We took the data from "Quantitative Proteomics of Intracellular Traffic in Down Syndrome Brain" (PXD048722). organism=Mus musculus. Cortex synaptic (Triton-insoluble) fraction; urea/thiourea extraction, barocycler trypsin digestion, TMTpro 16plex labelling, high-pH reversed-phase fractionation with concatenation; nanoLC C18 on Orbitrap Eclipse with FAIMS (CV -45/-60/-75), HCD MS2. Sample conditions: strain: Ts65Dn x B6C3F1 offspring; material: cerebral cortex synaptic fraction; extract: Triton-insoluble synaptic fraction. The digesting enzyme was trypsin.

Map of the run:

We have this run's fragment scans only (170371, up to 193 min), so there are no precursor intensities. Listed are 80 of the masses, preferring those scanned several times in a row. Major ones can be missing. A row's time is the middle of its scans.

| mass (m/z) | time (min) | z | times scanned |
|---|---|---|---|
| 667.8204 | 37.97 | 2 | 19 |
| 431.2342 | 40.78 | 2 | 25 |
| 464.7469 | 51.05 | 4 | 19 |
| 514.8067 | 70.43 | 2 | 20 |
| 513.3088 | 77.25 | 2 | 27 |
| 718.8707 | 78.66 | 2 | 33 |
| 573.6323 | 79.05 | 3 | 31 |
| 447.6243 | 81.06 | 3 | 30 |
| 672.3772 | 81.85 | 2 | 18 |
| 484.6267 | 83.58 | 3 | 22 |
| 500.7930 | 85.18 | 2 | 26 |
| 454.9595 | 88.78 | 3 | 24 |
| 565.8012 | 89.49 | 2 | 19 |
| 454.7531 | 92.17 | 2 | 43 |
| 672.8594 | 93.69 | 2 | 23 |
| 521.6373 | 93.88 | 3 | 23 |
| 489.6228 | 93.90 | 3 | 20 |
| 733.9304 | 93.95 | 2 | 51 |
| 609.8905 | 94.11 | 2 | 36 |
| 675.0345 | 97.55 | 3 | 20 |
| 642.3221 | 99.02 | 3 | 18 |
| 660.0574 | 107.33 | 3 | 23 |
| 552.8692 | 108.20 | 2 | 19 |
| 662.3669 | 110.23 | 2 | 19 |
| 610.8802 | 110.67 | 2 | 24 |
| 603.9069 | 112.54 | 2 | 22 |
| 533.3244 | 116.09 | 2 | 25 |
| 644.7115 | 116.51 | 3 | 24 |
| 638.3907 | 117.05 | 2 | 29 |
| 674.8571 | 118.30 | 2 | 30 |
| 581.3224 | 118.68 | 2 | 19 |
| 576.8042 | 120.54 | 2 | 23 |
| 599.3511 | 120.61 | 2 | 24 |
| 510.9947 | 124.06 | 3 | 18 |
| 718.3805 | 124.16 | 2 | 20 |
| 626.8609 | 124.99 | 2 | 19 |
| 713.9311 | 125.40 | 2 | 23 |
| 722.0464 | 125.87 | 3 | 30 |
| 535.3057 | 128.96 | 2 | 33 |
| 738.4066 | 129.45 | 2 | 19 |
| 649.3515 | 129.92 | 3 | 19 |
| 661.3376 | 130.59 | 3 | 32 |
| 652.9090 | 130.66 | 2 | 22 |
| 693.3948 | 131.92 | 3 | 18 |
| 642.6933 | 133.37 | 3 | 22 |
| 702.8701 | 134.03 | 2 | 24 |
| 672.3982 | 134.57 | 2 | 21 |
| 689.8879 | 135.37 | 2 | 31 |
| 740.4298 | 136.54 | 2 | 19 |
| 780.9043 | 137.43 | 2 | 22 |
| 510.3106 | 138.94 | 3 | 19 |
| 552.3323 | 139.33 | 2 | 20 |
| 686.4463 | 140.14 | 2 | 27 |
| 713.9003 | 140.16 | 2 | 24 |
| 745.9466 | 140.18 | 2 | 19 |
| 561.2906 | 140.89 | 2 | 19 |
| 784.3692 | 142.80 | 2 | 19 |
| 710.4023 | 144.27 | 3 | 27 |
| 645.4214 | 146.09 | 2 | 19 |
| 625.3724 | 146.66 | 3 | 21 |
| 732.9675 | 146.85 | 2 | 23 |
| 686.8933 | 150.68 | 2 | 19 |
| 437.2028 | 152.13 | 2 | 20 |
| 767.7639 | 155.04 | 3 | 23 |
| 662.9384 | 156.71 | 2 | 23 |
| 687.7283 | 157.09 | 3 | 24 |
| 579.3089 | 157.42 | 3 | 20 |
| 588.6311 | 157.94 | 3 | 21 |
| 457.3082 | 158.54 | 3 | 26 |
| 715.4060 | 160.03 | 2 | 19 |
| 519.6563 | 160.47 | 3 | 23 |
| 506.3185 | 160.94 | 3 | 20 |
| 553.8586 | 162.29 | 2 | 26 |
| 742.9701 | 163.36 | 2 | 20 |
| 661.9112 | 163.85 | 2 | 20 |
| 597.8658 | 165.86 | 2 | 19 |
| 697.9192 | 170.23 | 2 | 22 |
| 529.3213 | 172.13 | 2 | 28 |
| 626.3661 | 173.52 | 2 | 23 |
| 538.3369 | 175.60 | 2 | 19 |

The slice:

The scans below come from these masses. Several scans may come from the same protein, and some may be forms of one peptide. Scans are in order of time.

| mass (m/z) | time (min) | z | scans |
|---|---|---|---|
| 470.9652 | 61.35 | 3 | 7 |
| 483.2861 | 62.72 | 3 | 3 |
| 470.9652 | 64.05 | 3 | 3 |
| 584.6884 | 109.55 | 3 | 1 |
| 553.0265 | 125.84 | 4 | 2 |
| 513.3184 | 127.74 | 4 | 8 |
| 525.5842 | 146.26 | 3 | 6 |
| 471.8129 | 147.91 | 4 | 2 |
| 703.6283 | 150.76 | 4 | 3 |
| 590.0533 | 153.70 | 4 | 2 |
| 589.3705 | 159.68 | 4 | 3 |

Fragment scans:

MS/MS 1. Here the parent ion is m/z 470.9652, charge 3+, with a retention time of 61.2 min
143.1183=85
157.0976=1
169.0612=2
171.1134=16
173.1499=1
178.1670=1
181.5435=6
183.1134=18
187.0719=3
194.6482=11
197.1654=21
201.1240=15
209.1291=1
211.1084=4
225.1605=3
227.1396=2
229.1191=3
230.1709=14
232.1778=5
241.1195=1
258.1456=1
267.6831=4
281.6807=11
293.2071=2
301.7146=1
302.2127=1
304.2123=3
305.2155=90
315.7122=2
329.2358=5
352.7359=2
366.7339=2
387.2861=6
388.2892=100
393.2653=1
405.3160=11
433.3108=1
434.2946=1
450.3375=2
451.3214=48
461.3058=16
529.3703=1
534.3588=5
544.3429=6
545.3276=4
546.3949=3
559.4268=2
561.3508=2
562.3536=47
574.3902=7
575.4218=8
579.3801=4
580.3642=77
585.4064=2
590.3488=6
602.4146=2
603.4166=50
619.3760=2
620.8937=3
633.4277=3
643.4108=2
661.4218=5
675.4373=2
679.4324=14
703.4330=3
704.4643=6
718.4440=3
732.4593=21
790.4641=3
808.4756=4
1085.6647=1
Identified fragments: y1 = 451.32, y2 = 580.36, y3 = 679.43, y4 = 808.48, y5²⁺ = 620.89, b2 = 171.11, b3 = 603.42, b3²⁺ = 302.21, b4 = 732.46, b4²⁺ = 366.73, y1-H2O = 433.31, y1-NH3 = 434.29, y2-H2O = 562.35, y2-H2O²⁺ = 281.68, y3-H2O = 661.42, y4-H2O = 790.46, b3-H2O = 585.41, b3-H2O²⁺ = 293.21, a2 = 143.12, a3 = 575.42, a4 = 704.46, internal-EV-CO = 201.12, internal-EV-H2O = 211.11, internal-EV = 229.12, internal-LK[TMTpro] = 546.39, internal-LK[TMTpro]E = 675.44, whole tag = 305.22
Peptide candidates:
1. GLK[TMTpro]EVEK[TMTpro], almost certain
Protein: Creatine kinase U-type, mitochondrial (Ckmt1, P30275)

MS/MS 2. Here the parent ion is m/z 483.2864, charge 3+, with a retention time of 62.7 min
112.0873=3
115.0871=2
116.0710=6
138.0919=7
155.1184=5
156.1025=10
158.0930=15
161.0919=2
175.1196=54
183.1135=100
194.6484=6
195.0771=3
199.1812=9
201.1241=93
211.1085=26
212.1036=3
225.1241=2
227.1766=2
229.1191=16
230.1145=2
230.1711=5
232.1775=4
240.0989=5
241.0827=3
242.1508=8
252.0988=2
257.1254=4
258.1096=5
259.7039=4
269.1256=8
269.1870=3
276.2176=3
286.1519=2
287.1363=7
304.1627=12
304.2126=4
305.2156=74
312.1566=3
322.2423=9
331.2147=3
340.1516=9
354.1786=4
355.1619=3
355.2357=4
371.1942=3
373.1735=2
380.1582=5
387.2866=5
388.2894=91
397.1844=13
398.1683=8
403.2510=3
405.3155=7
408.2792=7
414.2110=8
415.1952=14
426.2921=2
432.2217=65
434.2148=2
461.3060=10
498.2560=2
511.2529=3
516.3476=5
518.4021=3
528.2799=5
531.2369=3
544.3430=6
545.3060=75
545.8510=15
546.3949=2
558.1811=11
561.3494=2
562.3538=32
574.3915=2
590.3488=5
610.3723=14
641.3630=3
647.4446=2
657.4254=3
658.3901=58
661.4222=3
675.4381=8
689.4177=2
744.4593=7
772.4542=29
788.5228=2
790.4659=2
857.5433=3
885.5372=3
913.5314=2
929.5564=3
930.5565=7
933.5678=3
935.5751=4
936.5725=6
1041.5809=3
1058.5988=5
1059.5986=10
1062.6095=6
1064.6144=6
Identified fragments: y1 = 175.12, y2 = 304.16, y3 = 432.22, y4 = 545.31, y5 = 658.39, y6²⁺ = 545.85, y7²⁺ = 610.37, b2 = 229.12, b4 = 790.47, y1-NH3 = 158.09, y2-H2O = 286.15, y2-NH3 = 287.14, y3-H2O = 414.21, y3-NH3 = 415.20, y4-NH3 = 528.28, y5-NH3 = 641.36, b2-H2O = 211.11, b3-H2O = 340.15, b4-H2O = 772.45, b5-H2O = 885.54, a2 = 201.12, internal-LI-CO = 199.18, internal-LI = 227.18, internal-QE-CO = 230.11, internal-QE-H2O = 240.10, internal-IQ = 242.15, internal-QE = 258.11, internal-LIQ = 355.24, internal-IQE = 371.19, internal-K[TMTpro]L-CO = 518.40, internal-EK[TMTpro]-H2O = 544.34, internal-K[TMTpro]L = 546.39, internal-EK[TMTpro] = 562.35, internal-EK[TMTpro]L-H2O = 657.43, internal-VEK[TMTpro] = 661.42, internal-EK[TMTpro]L = 675.44, internal-EK[TMTpro]LI = 788.52, imm(R-NH3) = 112.09, whole tag = 305.22
Peptide candidates:
1. EVEK[TMTpro]LIQER, almost certain
Protein: Creatine kinase U-type, mitochondrial (Ckmt1, P30275)

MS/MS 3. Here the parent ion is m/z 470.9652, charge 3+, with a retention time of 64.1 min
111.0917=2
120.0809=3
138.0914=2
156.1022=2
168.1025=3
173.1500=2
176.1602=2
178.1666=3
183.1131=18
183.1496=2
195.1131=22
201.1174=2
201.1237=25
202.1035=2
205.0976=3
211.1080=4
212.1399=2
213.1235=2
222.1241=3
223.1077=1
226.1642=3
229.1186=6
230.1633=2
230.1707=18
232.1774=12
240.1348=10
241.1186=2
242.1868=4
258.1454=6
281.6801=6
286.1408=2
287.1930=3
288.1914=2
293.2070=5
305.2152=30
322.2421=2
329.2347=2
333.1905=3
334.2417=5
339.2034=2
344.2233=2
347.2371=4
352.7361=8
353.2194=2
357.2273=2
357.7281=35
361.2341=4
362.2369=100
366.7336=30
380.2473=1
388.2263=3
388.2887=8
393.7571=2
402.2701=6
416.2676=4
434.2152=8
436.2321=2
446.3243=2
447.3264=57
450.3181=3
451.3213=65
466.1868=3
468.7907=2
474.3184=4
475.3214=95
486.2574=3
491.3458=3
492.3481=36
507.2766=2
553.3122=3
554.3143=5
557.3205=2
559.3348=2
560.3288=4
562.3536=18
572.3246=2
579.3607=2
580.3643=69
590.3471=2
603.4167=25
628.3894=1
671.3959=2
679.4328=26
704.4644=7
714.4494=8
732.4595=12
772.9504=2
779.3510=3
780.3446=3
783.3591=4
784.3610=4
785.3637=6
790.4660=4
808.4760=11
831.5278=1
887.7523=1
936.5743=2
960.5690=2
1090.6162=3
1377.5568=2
The same precursor as scan 1, but 3 min later. The peaks in common include scan 1's b3, b4, b4²⁺, y1, y2, y3 and y4.
Identified fragments: y1 = 451.32, y1²⁺ = 226.16, y2 = 580.36, y3 = 679.43, y4 = 808.48, b3 = 603.42, b4 = 732.46, b4²⁺ = 366.73, b5 = 831.53, b5²⁺ = 416.27, b6 = 960.57, y2-H2O = 562.35, y2-H2O²⁺ = 281.68, y4-H2O = 790.47, b3-H2O²⁺ = 293.21, b4-H2O = 714.45, b4-H2O²⁺ = 357.73, a4 = 704.46, whole tag = 305.22
Peptide candidates:
1. GLK[TMTpro]EVEK[TMTpro], highly likely
Protein: Creatine kinase U-type, mitochondrial (Ckmt1, P30275)

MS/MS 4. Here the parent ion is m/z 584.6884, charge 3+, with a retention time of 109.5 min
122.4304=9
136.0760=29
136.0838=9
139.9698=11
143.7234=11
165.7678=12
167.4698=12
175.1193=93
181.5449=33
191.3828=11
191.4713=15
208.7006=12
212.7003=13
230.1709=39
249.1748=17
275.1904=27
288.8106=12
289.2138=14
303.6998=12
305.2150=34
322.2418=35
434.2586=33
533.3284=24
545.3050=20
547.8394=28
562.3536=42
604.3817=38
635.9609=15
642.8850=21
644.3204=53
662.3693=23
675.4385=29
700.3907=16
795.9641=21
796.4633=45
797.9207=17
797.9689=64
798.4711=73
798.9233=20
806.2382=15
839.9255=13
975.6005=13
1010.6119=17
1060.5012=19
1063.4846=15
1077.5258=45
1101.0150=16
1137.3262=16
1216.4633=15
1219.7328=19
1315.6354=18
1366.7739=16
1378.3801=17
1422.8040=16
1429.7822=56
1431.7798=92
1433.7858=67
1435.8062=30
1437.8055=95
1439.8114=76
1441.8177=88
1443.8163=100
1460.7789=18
Compared with scan 2, the neutral mass is about 304.21 Da heavier. The peaks in common include that scan's y1 and y4. Shifted by that mass: scan 2's b2 to 533.33.
Identified fragments: y1 = 175.12, y4 = 545.31, y7 = 1219.73, b1 = 434.26, b2 = 533.33, b3 = 662.37, b4²⁺ = 547.84, b5²⁺ = 604.38, whole tag = 305.22
Peptide candidates:
1. [TMTpro]-EVEK[TMTpro]LIQER, highly likely
Protein: Creatine kinase U-type, mitochondrial (Ckmt1, P30275)

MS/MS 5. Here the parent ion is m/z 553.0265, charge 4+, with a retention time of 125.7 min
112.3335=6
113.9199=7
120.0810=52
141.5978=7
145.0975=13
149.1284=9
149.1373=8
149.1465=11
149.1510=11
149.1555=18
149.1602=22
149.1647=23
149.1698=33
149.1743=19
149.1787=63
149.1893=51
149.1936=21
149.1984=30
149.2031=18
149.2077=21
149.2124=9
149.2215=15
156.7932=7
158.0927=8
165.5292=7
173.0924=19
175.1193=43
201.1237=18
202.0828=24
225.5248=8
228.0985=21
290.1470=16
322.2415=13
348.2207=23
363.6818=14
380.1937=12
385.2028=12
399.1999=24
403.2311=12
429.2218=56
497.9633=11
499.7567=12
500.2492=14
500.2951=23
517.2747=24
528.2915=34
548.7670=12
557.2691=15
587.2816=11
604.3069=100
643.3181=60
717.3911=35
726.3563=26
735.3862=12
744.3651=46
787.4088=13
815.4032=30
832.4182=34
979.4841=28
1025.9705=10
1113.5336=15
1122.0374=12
Identified fragments: y1 = 175.12, y2 = 290.15, y3 = 403.23, y4 = 517.27, y5 = 604.31, y6 = 717.39, y7 = 832.42, y8 = 979.48, b3²⁺ = 158.09, b5 = 429.22, b6 = 528.29, b7 = 643.32, b8 = 744.37, b9 = 815.40, y4-NH3 = 500.25, y5-NH3 = 587.28, b8-H2O = 726.36, b8-H2O²⁺ = 363.68, b9-H2O²⁺ = 399.20, b13-H2O = 1113.53, b13-H2O²⁺ = 557.27, a6 = 500.30, a9 = 787.41, p-NH3⁴⁺ = 548.77, internal-TA-CO = 145.10, internal-TA = 173.09, internal-IS = 201.12, internal-SN = 202.08, imm(F) = 120.08
Peptide candidates:
1. RGTGGVDTAATGSVFDISNLDR, almost certain
Protein: Creatine kinase U-type, mitochondrial (Ckmt1, P30275)

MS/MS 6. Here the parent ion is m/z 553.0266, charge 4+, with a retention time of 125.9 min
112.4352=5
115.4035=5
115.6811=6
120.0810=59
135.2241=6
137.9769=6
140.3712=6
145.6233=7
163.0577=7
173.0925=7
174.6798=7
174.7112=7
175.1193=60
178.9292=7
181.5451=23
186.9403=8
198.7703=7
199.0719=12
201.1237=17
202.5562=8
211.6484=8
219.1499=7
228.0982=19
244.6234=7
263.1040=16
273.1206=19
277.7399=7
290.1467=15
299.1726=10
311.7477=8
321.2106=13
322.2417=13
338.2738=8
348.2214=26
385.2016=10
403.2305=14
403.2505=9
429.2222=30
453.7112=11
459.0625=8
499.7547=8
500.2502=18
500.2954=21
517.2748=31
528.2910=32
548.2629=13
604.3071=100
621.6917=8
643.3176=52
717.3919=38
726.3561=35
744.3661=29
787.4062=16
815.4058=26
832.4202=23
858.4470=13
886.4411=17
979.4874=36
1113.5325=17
Same precursor as scan 5 and at about the same time. Recurring here: that scan's y1, y2, y3, y4, y5, y6, y7 and y8.
Identified fragments: y1 = 175.12, y2 = 290.15, y3 = 403.23, y4 = 517.27, y5 = 604.31, y6 = 717.39, y7 = 832.42, y8 = 979.49, b5 = 429.22, b6 = 528.29, b7 = 643.32, b8 = 744.37, b9 = 815.41, b10 = 886.44, y2-NH3 = 273.12, y4-NH3 = 500.25, b8-H2O = 726.36, b13-H2O = 1113.53, a6 = 500.30, a9 = 787.41, a10 = 858.45, internal-TA = 173.09, internal-IS = 201.12, internal-FD = 263.10, imm(F) = 120.08
Peptide candidates:
1. RGTGGVDTAATGSVFDISNLDR, almost certain
Protein: Creatine kinase U-type, mitochondrial (Ckmt1, P30275)

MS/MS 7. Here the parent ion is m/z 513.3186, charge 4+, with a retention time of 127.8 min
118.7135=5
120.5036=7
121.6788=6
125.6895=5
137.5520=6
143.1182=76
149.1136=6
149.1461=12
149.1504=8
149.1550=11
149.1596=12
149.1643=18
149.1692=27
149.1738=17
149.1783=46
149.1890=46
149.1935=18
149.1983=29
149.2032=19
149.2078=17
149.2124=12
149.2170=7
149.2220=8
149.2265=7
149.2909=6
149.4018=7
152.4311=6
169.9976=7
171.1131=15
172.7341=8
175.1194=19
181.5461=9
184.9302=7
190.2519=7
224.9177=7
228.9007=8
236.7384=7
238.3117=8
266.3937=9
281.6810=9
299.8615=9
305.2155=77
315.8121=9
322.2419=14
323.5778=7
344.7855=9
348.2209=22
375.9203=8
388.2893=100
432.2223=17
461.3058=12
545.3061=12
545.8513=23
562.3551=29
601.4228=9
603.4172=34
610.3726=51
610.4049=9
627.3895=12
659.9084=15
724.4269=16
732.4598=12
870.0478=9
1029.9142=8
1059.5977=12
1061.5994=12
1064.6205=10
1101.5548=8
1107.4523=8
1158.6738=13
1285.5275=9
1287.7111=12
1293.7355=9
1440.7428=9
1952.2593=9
Compared with scan 4, the neutral mass is about 298.20 Da heavier. The peaks in common include scan 4's y1 and y4. Shifted by that mass: that scan's b1 to 732.46 (b4 here).
Identified fragments: y1 = 175.12, y3 = 432.22, y4 = 545.31, y6²⁺ = 545.85, y7²⁺ = 610.37, y8²⁺ = 659.91, y9²⁺ = 724.43, y10³⁺ = 627.39, b2 = 171.11, b3 = 603.42, b4 = 732.46, a2 = 143.12, whole tag = 305.22
Peptide candidates:
1. GLK[TMTpro]EVEK[TMTpro]LIQER, almost certain
Protein: Creatine kinase U-type, mitochondrial (Ckmt1, P30275)

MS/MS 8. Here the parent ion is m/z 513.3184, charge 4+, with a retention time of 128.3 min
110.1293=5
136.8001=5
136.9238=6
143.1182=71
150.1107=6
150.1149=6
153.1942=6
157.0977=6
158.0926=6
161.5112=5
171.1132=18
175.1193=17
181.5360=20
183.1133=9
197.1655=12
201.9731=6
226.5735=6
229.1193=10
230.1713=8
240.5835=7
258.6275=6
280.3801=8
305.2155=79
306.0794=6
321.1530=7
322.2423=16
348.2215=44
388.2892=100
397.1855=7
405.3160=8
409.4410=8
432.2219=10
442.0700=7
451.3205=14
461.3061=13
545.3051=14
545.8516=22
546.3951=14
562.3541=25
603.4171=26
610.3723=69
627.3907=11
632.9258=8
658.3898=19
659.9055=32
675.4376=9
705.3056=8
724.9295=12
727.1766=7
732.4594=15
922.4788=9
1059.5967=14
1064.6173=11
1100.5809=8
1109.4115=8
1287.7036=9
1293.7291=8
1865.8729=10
The same precursor as scan 7 and at about the same time. The peaks in common include scan 7's b4, y1, y3, y4, y6²⁺, y7²⁺, y8²⁺ and y10³⁺.
Identified fragments: y1 = 175.12, y3 = 432.22, y4 = 545.31, y5 = 658.39, y6²⁺ = 545.85, y7²⁺ = 610.37, y8²⁺ = 659.91, y10³⁺ = 627.39, b2 = 171.11, b3 = 603.42, b4 = 732.46, y1-NH3 = 158.09, a2 = 143.12, internal-LK[TMTpro]E = 675.44, whole tag = 305.22
Peptide candidates:
1. GLK[TMTpro]EVEK[TMTpro]LIQER, almost certain
Protein: Creatine kinase U-type, mitochondrial (Ckmt1, P30275)

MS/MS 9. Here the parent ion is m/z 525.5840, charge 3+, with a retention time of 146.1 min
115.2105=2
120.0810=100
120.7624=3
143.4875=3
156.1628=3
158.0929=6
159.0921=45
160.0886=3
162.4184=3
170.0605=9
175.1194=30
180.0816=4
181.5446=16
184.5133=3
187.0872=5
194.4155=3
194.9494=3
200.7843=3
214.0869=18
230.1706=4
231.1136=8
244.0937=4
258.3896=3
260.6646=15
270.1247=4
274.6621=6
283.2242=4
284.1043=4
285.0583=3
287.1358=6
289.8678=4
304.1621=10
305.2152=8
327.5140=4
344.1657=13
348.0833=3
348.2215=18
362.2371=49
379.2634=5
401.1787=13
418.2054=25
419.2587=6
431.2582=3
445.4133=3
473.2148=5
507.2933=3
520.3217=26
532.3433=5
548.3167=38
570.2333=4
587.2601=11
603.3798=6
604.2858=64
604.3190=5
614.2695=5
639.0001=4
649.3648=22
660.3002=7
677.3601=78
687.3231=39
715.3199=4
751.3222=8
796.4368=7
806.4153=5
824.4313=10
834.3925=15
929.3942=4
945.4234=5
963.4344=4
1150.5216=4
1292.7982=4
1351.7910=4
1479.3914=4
Identified fragments: y1 = 175.12, y2 = 304.16, y3 = 418.21, y4 = 604.29, y5 = 751.32, b1 = 362.24, b2 = 548.32, b3 = 677.36, b4 = 824.43, y1-NH3 = 158.09, y2-NH3 = 287.14, y3-NH3 = 401.18, y4-NH3 = 587.26, y5-CH4SO = 687.32, y6-CH4SO = 834.39, y7-CH4SO = 963.43, b4-H2O = 806.42, a2 = 520.32, a3 = 649.36, a4 = 796.44, internal-NE = 244.09, imm(F) = 120.08, imm(W) = 159.09, whole tag = 305.22
Peptide candidates:
1. [TMTpro]-GWEFM[Oxidation]WNER, almost certain
Protein: Creatine kinase U-type, mitochondrial (Ckmt1, P30275) (or a close relative)

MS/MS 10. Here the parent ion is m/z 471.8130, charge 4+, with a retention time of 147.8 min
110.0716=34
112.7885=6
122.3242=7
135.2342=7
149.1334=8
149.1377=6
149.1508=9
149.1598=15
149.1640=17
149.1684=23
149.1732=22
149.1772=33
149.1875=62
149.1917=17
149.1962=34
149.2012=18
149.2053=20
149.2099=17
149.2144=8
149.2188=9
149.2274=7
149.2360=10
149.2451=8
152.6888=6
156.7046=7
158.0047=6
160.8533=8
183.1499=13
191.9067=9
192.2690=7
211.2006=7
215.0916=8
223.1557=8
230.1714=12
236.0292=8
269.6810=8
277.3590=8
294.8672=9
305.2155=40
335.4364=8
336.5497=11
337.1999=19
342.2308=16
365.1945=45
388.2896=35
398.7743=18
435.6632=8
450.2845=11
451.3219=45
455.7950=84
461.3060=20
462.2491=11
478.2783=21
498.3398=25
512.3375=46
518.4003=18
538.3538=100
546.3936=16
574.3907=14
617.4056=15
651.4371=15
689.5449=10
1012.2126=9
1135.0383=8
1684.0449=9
Identified fragments: y1 = 451.32, y2 = 538.35, y2²⁺ = 269.68, y3 = 651.44, b4 = 365.19, b5 = 478.28, b6²⁺ = 455.80, b7²⁺ = 512.34, b9²⁺ = 617.41, a4 = 337.20, a5 = 450.28, imm(H) = 110.07, whole tag = 305.22
Peptide candidates:
1. AGVHIK[TMTpro]LPLLSK[TMTpro], almost certain
Protein: Creatine kinase U-type, mitochondrial (Ckmt1, P30275)

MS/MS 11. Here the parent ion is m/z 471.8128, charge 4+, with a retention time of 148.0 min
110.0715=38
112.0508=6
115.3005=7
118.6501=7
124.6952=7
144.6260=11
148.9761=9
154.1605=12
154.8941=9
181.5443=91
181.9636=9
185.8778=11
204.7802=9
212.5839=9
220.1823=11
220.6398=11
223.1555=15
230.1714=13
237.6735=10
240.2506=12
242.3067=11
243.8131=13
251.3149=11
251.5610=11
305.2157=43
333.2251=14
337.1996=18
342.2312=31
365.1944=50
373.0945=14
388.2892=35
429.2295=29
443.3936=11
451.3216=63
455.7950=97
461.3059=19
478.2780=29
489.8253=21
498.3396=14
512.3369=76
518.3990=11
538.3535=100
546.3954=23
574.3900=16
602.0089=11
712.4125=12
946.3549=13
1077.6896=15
The same precursor as scan 10 and at about the same time. The peaks in common include that scan's b4, b5, b6²⁺, b7²⁺, y1 and y2.
Identified fragments: y1 = 451.32, y2 = 538.35, b4 = 365.19, b5 = 478.28, b6²⁺ = 455.80, b7²⁺ = 512.34, a4 = 337.20, internal-IK[TMTpro]-CO = 518.40, internal-IK[TMTpro] = 546.40, imm(H) = 110.07, whole tag = 305.22
Peptide candidates:
1. AGVHIK[TMTpro]LPLLSK[TMTpro], almost certain
Protein: Creatine kinase U-type, mitochondrial (Ckmt1, P30275)

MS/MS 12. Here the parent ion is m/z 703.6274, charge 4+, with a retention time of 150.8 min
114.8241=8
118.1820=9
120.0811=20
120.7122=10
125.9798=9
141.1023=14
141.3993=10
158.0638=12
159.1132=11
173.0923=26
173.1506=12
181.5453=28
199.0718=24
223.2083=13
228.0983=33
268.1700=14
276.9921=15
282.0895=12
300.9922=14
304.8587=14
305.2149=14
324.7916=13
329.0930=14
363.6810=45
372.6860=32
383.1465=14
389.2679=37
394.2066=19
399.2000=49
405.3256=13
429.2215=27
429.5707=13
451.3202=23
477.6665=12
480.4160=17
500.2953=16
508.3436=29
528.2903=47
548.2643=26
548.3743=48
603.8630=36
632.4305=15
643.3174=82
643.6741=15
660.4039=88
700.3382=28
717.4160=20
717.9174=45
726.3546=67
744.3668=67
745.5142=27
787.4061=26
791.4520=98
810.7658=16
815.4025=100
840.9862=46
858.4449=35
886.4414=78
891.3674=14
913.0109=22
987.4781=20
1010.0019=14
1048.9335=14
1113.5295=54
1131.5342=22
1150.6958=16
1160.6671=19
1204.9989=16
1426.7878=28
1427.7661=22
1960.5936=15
Relative to scan 6, this peptide measures about 602.40 Da heavier. Shared peaks include scan 6's b5, b6, b7, b8, b9 and b10.
Identified fragments: y1 = 451.32, y2 = 508.34, y4²⁺ = 389.27, y8²⁺ = 603.86, y9²⁺ = 660.40, y10²⁺ = 717.92, y11²⁺ = 791.45, y12²⁺ = 840.99, y14²⁺ = 913.01, b5 = 429.22, b6 = 528.29, b7 = 643.32, b8 = 744.37, b8²⁺ = 372.69, b9 = 815.40, b10 = 886.44, b13 = 1131.53, b8-H2O = 726.35, b8-H2O²⁺ = 363.68, b9-H2O²⁺ = 399.20, b13-H2O = 1113.53, a6 = 500.30, a9 = 787.41, a10 = 858.44, internal-TA = 173.09, imm(F) = 120.08, whole tag = 305.21
Peptide candidates:
1. RGTGGVDTAATGSVFDISNLDRLGK[TMTpro], almost certain
Protein: Creatine kinase U-type, mitochondrial (Ckmt1, P30275)

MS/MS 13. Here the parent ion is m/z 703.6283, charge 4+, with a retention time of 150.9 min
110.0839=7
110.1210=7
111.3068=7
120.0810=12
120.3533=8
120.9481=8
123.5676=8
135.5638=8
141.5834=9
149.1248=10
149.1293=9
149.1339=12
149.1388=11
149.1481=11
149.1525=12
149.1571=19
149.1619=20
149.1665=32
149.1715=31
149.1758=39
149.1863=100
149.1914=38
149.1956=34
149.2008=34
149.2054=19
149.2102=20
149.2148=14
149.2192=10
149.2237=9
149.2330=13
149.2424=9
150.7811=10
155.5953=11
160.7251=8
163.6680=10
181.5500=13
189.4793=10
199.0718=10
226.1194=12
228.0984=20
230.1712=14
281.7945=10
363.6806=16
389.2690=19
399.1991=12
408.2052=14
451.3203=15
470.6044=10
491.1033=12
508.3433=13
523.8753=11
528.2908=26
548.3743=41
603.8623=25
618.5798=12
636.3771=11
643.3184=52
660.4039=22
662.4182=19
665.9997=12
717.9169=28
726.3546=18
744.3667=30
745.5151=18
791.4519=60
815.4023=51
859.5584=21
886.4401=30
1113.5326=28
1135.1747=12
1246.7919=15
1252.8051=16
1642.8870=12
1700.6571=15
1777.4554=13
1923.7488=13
The same precursor as scan 12 and at about the same time. The peaks in common include scan 12's b10, y1, y2, y4²⁺, y8²⁺, y9²⁺, y10²⁺ and y11²⁺.
Identified fragments: y1 = 451.32, y2 = 508.34, y4²⁺ = 389.27, y8²⁺ = 603.86, y9²⁺ = 660.40, y10²⁺ = 717.92, y11²⁺ = 791.45, b6 = 528.29, b7 = 643.32, b8 = 744.37, b9 = 815.40, b9²⁺ = 408.21, b10 = 886.44, b8-H2O = 726.35, b8-H2O²⁺ = 363.68, b9-H2O²⁺ = 399.20, b13-H2O = 1113.53, imm(F) = 120.08
Peptide candidates:
1. RGTGGVDTAATGSVFDISNLDRLGK[TMTpro], almost certain
Protein: Creatine kinase U-type, mitochondrial (Ckmt1, P30275)

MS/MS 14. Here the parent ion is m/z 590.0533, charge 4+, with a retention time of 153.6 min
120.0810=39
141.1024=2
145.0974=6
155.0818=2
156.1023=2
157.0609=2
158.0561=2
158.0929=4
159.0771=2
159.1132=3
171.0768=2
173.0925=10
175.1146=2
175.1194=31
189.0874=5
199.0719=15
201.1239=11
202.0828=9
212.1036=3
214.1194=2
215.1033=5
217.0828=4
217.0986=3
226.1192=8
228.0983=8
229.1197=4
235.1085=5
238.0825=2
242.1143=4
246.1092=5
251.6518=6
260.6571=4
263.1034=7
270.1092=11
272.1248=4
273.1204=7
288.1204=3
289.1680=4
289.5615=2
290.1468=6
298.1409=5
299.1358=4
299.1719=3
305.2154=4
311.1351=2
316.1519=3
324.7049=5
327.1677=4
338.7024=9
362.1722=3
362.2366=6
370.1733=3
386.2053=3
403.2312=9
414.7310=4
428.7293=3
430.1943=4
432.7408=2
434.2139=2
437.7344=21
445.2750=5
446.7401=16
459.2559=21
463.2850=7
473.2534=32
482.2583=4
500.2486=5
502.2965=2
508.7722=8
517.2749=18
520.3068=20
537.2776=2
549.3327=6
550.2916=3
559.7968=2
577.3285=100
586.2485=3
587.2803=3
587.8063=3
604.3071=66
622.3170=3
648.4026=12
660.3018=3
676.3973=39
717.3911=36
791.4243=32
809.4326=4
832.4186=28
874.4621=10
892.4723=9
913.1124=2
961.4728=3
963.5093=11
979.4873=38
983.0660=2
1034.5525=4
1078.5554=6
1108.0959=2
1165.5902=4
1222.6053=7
Compared with scan 6, this peptide measures about 148.11 Da heavier. Recurring here: scan 6's y1, y2, y3, y4, y5, y6, y7 and y8. Moved by the same mass: scan 6's b5 to 577.33 (b4 here), b6 to 676.40 (b5 here), b7 to 791.42 (b6 here), b8 to 892.47 (b7 here), b9 to 963.51 (b8 here).
Identified fragments: y1 = 175.12, y2 = 290.15, y3 = 403.23, y4 = 517.27, y5 = 604.31, y6 = 717.39, y7 = 832.42, y8 = 979.49, y9 = 1078.56, y10 = 1165.59, y11 = 1222.61, b1 = 362.24, b2 = 463.29, b3 = 520.31, b4 = 577.33, b5 = 676.40, b6 = 791.42, b7 = 892.47, b8 = 963.51, b9 = 1034.55, y1-NH3 = 158.09, y2-NH3 = 273.12, y3-NH3 = 386.21, y4-NH3 = 500.25, y5-NH3 = 587.28, y8-H2O = 961.47, b2-H2O = 445.28, b3-H2O = 502.30, b7-H2O = 874.46, a4 = 549.33, a5 = 648.40, internal-TA-CO = 145.10, internal-TA-H2O = 155.08, internal-TG = 159.08, internal-TA = 173.09, internal-DT-CO = 189.09, internal-DT-H2O = 199.07, internal-IS = 201.12, internal-SN = 202.08, internal-GGV = 214.12, internal-VD = 215.10, internal-DT = 217.08, internal-TGS-H2O = 228.10, internal-DI = 229.12, internal-FD-CO = 235.11, internal-TGS = 246.11, internal-FD = 263.10, internal-DTA-H2O = 270.11, internal-GVD = 272.12, internal-DTA = 288.12, internal-VDT-H2O = 298.14, internal-VDT = 316.15, internal-VFD = 362.17, internal-DISN = 430.19, imm(F) = 120.08, whole tag = 305.22
Peptide candidates:
1. [TMTpro]-GTGGVDTAATGSVFDISNLDR, almost certain
Protein: Creatine kinase U-type, mitochondrial (Ckmt1, P30275)

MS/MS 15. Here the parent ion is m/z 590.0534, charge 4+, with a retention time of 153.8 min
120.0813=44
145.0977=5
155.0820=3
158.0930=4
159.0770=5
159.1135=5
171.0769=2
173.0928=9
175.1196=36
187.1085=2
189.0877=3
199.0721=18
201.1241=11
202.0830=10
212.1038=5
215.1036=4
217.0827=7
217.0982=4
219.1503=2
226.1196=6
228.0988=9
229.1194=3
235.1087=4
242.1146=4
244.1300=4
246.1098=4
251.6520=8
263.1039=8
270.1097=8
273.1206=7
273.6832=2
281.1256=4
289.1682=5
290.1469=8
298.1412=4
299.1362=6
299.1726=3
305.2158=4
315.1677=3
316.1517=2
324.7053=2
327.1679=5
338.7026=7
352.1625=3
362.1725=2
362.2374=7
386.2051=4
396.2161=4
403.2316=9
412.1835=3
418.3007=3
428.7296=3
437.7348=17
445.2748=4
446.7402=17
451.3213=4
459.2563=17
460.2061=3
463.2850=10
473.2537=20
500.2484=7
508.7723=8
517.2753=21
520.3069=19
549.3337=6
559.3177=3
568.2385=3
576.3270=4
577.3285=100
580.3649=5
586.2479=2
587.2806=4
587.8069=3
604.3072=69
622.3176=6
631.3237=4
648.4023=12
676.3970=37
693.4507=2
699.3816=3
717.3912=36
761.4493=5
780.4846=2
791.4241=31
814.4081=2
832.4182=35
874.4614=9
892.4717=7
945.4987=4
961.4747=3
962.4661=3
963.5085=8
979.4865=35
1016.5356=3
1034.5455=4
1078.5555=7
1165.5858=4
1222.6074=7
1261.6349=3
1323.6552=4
The same precursor as scan 14 and at about the same time. The peaks in common include scan 14's y4, y5, y6, y7, y8, y9, y10 and y11.
Identified fragments: y1 = 175.12, y2 = 290.15, y3 = 403.23, y4 = 517.28, y5 = 604.31, y6 = 717.39, y7 = 832.42, y8 = 979.49, y9 = 1078.56, y10 = 1165.59, y11 = 1222.61, y12 = 1323.66, b1 = 362.24, b2 = 463.29, b3 = 520.31, b4 = 577.33, b5 = 676.40, b6 = 791.42, b7 = 892.47, b8 = 963.51, b9 = 1034.55, y1-NH3 = 158.09, y2-NH3 = 273.12, y3-NH3 = 386.21, y4-NH3 = 500.25, y5-NH3 = 587.28, y6-H2O = 699.38, y7-H2O = 814.41, y8-H2O = 961.47, y8-NH3 = 962.47, b2-H2O = 445.27, b4-H2O = 559.32, b7-H2O = 874.46, b8-H2O = 945.50, b9-H2O = 1016.54, b12-H2O = 1261.63, a4 = 549.33, a5 = 648.40, internal-TA-CO = 145.10, internal-TA-H2O = 155.08, internal-TG = 159.08, internal-SV-CO = 159.11, internal-TA = 173.09, internal-SV = 187.11, internal-DT-CO = 189.09, internal-DT-H2O = 199.07, internal-IS = 201.12, internal-SN = 202.08, internal-VD = 215.10, internal-DT = 217.08, internal-TAA-H2O = 226.12, internal-TGS-H2O = 228.10, internal-DI = 229.12, internal-FD-CO = 235.11, internal-TAA = 244.13, internal-TGS = 246.11, internal-FD = 263.10, internal-VDT-H2O = 298.14, internal-ISN = 315.17, internal-VDT = 316.15, internal-VFD = 362.17, imm(F) = 120.08, whole tag = 305.22
Peptide candidates:
1. [TMTpro]-GTGGVDTAATGSVFDISNLDR, almost certain
Protein: Creatine kinase U-type, mitochondrial (Ckmt1, P30275)

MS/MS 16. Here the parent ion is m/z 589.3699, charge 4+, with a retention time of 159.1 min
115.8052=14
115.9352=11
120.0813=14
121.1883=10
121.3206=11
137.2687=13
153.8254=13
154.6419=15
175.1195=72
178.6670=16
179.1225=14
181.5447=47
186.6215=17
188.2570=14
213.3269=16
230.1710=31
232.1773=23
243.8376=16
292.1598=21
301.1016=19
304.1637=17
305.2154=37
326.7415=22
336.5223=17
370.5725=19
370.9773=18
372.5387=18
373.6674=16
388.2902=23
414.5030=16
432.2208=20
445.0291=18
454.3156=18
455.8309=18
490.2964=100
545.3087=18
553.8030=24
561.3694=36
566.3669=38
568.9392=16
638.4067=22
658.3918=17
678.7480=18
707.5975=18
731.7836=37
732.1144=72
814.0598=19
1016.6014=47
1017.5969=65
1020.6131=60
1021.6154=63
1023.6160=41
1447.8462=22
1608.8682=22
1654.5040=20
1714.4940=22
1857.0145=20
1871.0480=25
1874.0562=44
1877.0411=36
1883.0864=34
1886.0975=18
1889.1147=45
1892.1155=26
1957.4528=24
Relative to scan 7, the neutral mass is about 304.21 Da heavier. The peaks in common include that scan's y1, y3 and y4.
Identified fragments: y1 = 175.12, y2 = 304.16, y3 = 432.22, y4 = 545.31, y5 = 658.39, y9 = 1447.85, b3²⁺ = 454.32, b7³⁺ = 566.37, whole tag = 305.22
Peptide candidates:
1. [TMTpro]-GLK[TMTpro]EVEK[TMTpro]LIQER, highly likely
Protein: Creatine kinase U-type, mitochondrial (Ckmt1, P30275)

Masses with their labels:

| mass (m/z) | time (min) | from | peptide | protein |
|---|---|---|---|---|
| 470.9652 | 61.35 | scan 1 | GLK[TMTpro]EVEK[TMTpro] | Ckmt1 |
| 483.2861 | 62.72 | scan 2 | EVEK[TMTpro]LIQER | Ckmt1 |
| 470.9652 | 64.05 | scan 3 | GLK[TMTpro]EVEK[TMTpro] | Ckmt1 |
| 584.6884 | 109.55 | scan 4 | [TMTpro]-EVEK[TMTpro]LIQER | Ckmt1 |
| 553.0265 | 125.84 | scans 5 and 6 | RGTGGVDTAATGSVFDISNLDR | Ckmt1 |
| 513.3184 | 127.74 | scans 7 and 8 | GLK[TMTpro]EVEK[TMTpro]LIQER | Ckmt1 |
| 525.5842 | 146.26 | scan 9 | [TMTpro]-GWEFM[Oxidation]WNER | Ckmt1 (or a close relative) |
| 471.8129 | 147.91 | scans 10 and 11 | AGVHIK[TMTpro]LPLLSK[TMTpro] | Ckmt1 |
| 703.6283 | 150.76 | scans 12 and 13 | RGTGGVDTAATGSVFDISNLDRLGK[TMTpro] | Ckmt1 |
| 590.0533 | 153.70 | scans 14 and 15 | [TMTpro]-GTGGVDTAATGSVFDISNLDR | Ckmt1 |
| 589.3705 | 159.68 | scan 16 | [TMTpro]-GLK[TMTpro]EVEK[TMTpro]LIQER | Ckmt1 |

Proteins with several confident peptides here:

- Scans 1, 2, 3, 4, 5, 6, 7, 8, 9, 10, 11, 12, 13, 14, 15 and 16: 8 peptides of Creatine kinase U-type, mitochondrial (Ckmt1, P30275). These scans cover residues 290-310, 327-338 and 354-378 of its 418 residues. 1 of the peptides could also come from a close relative.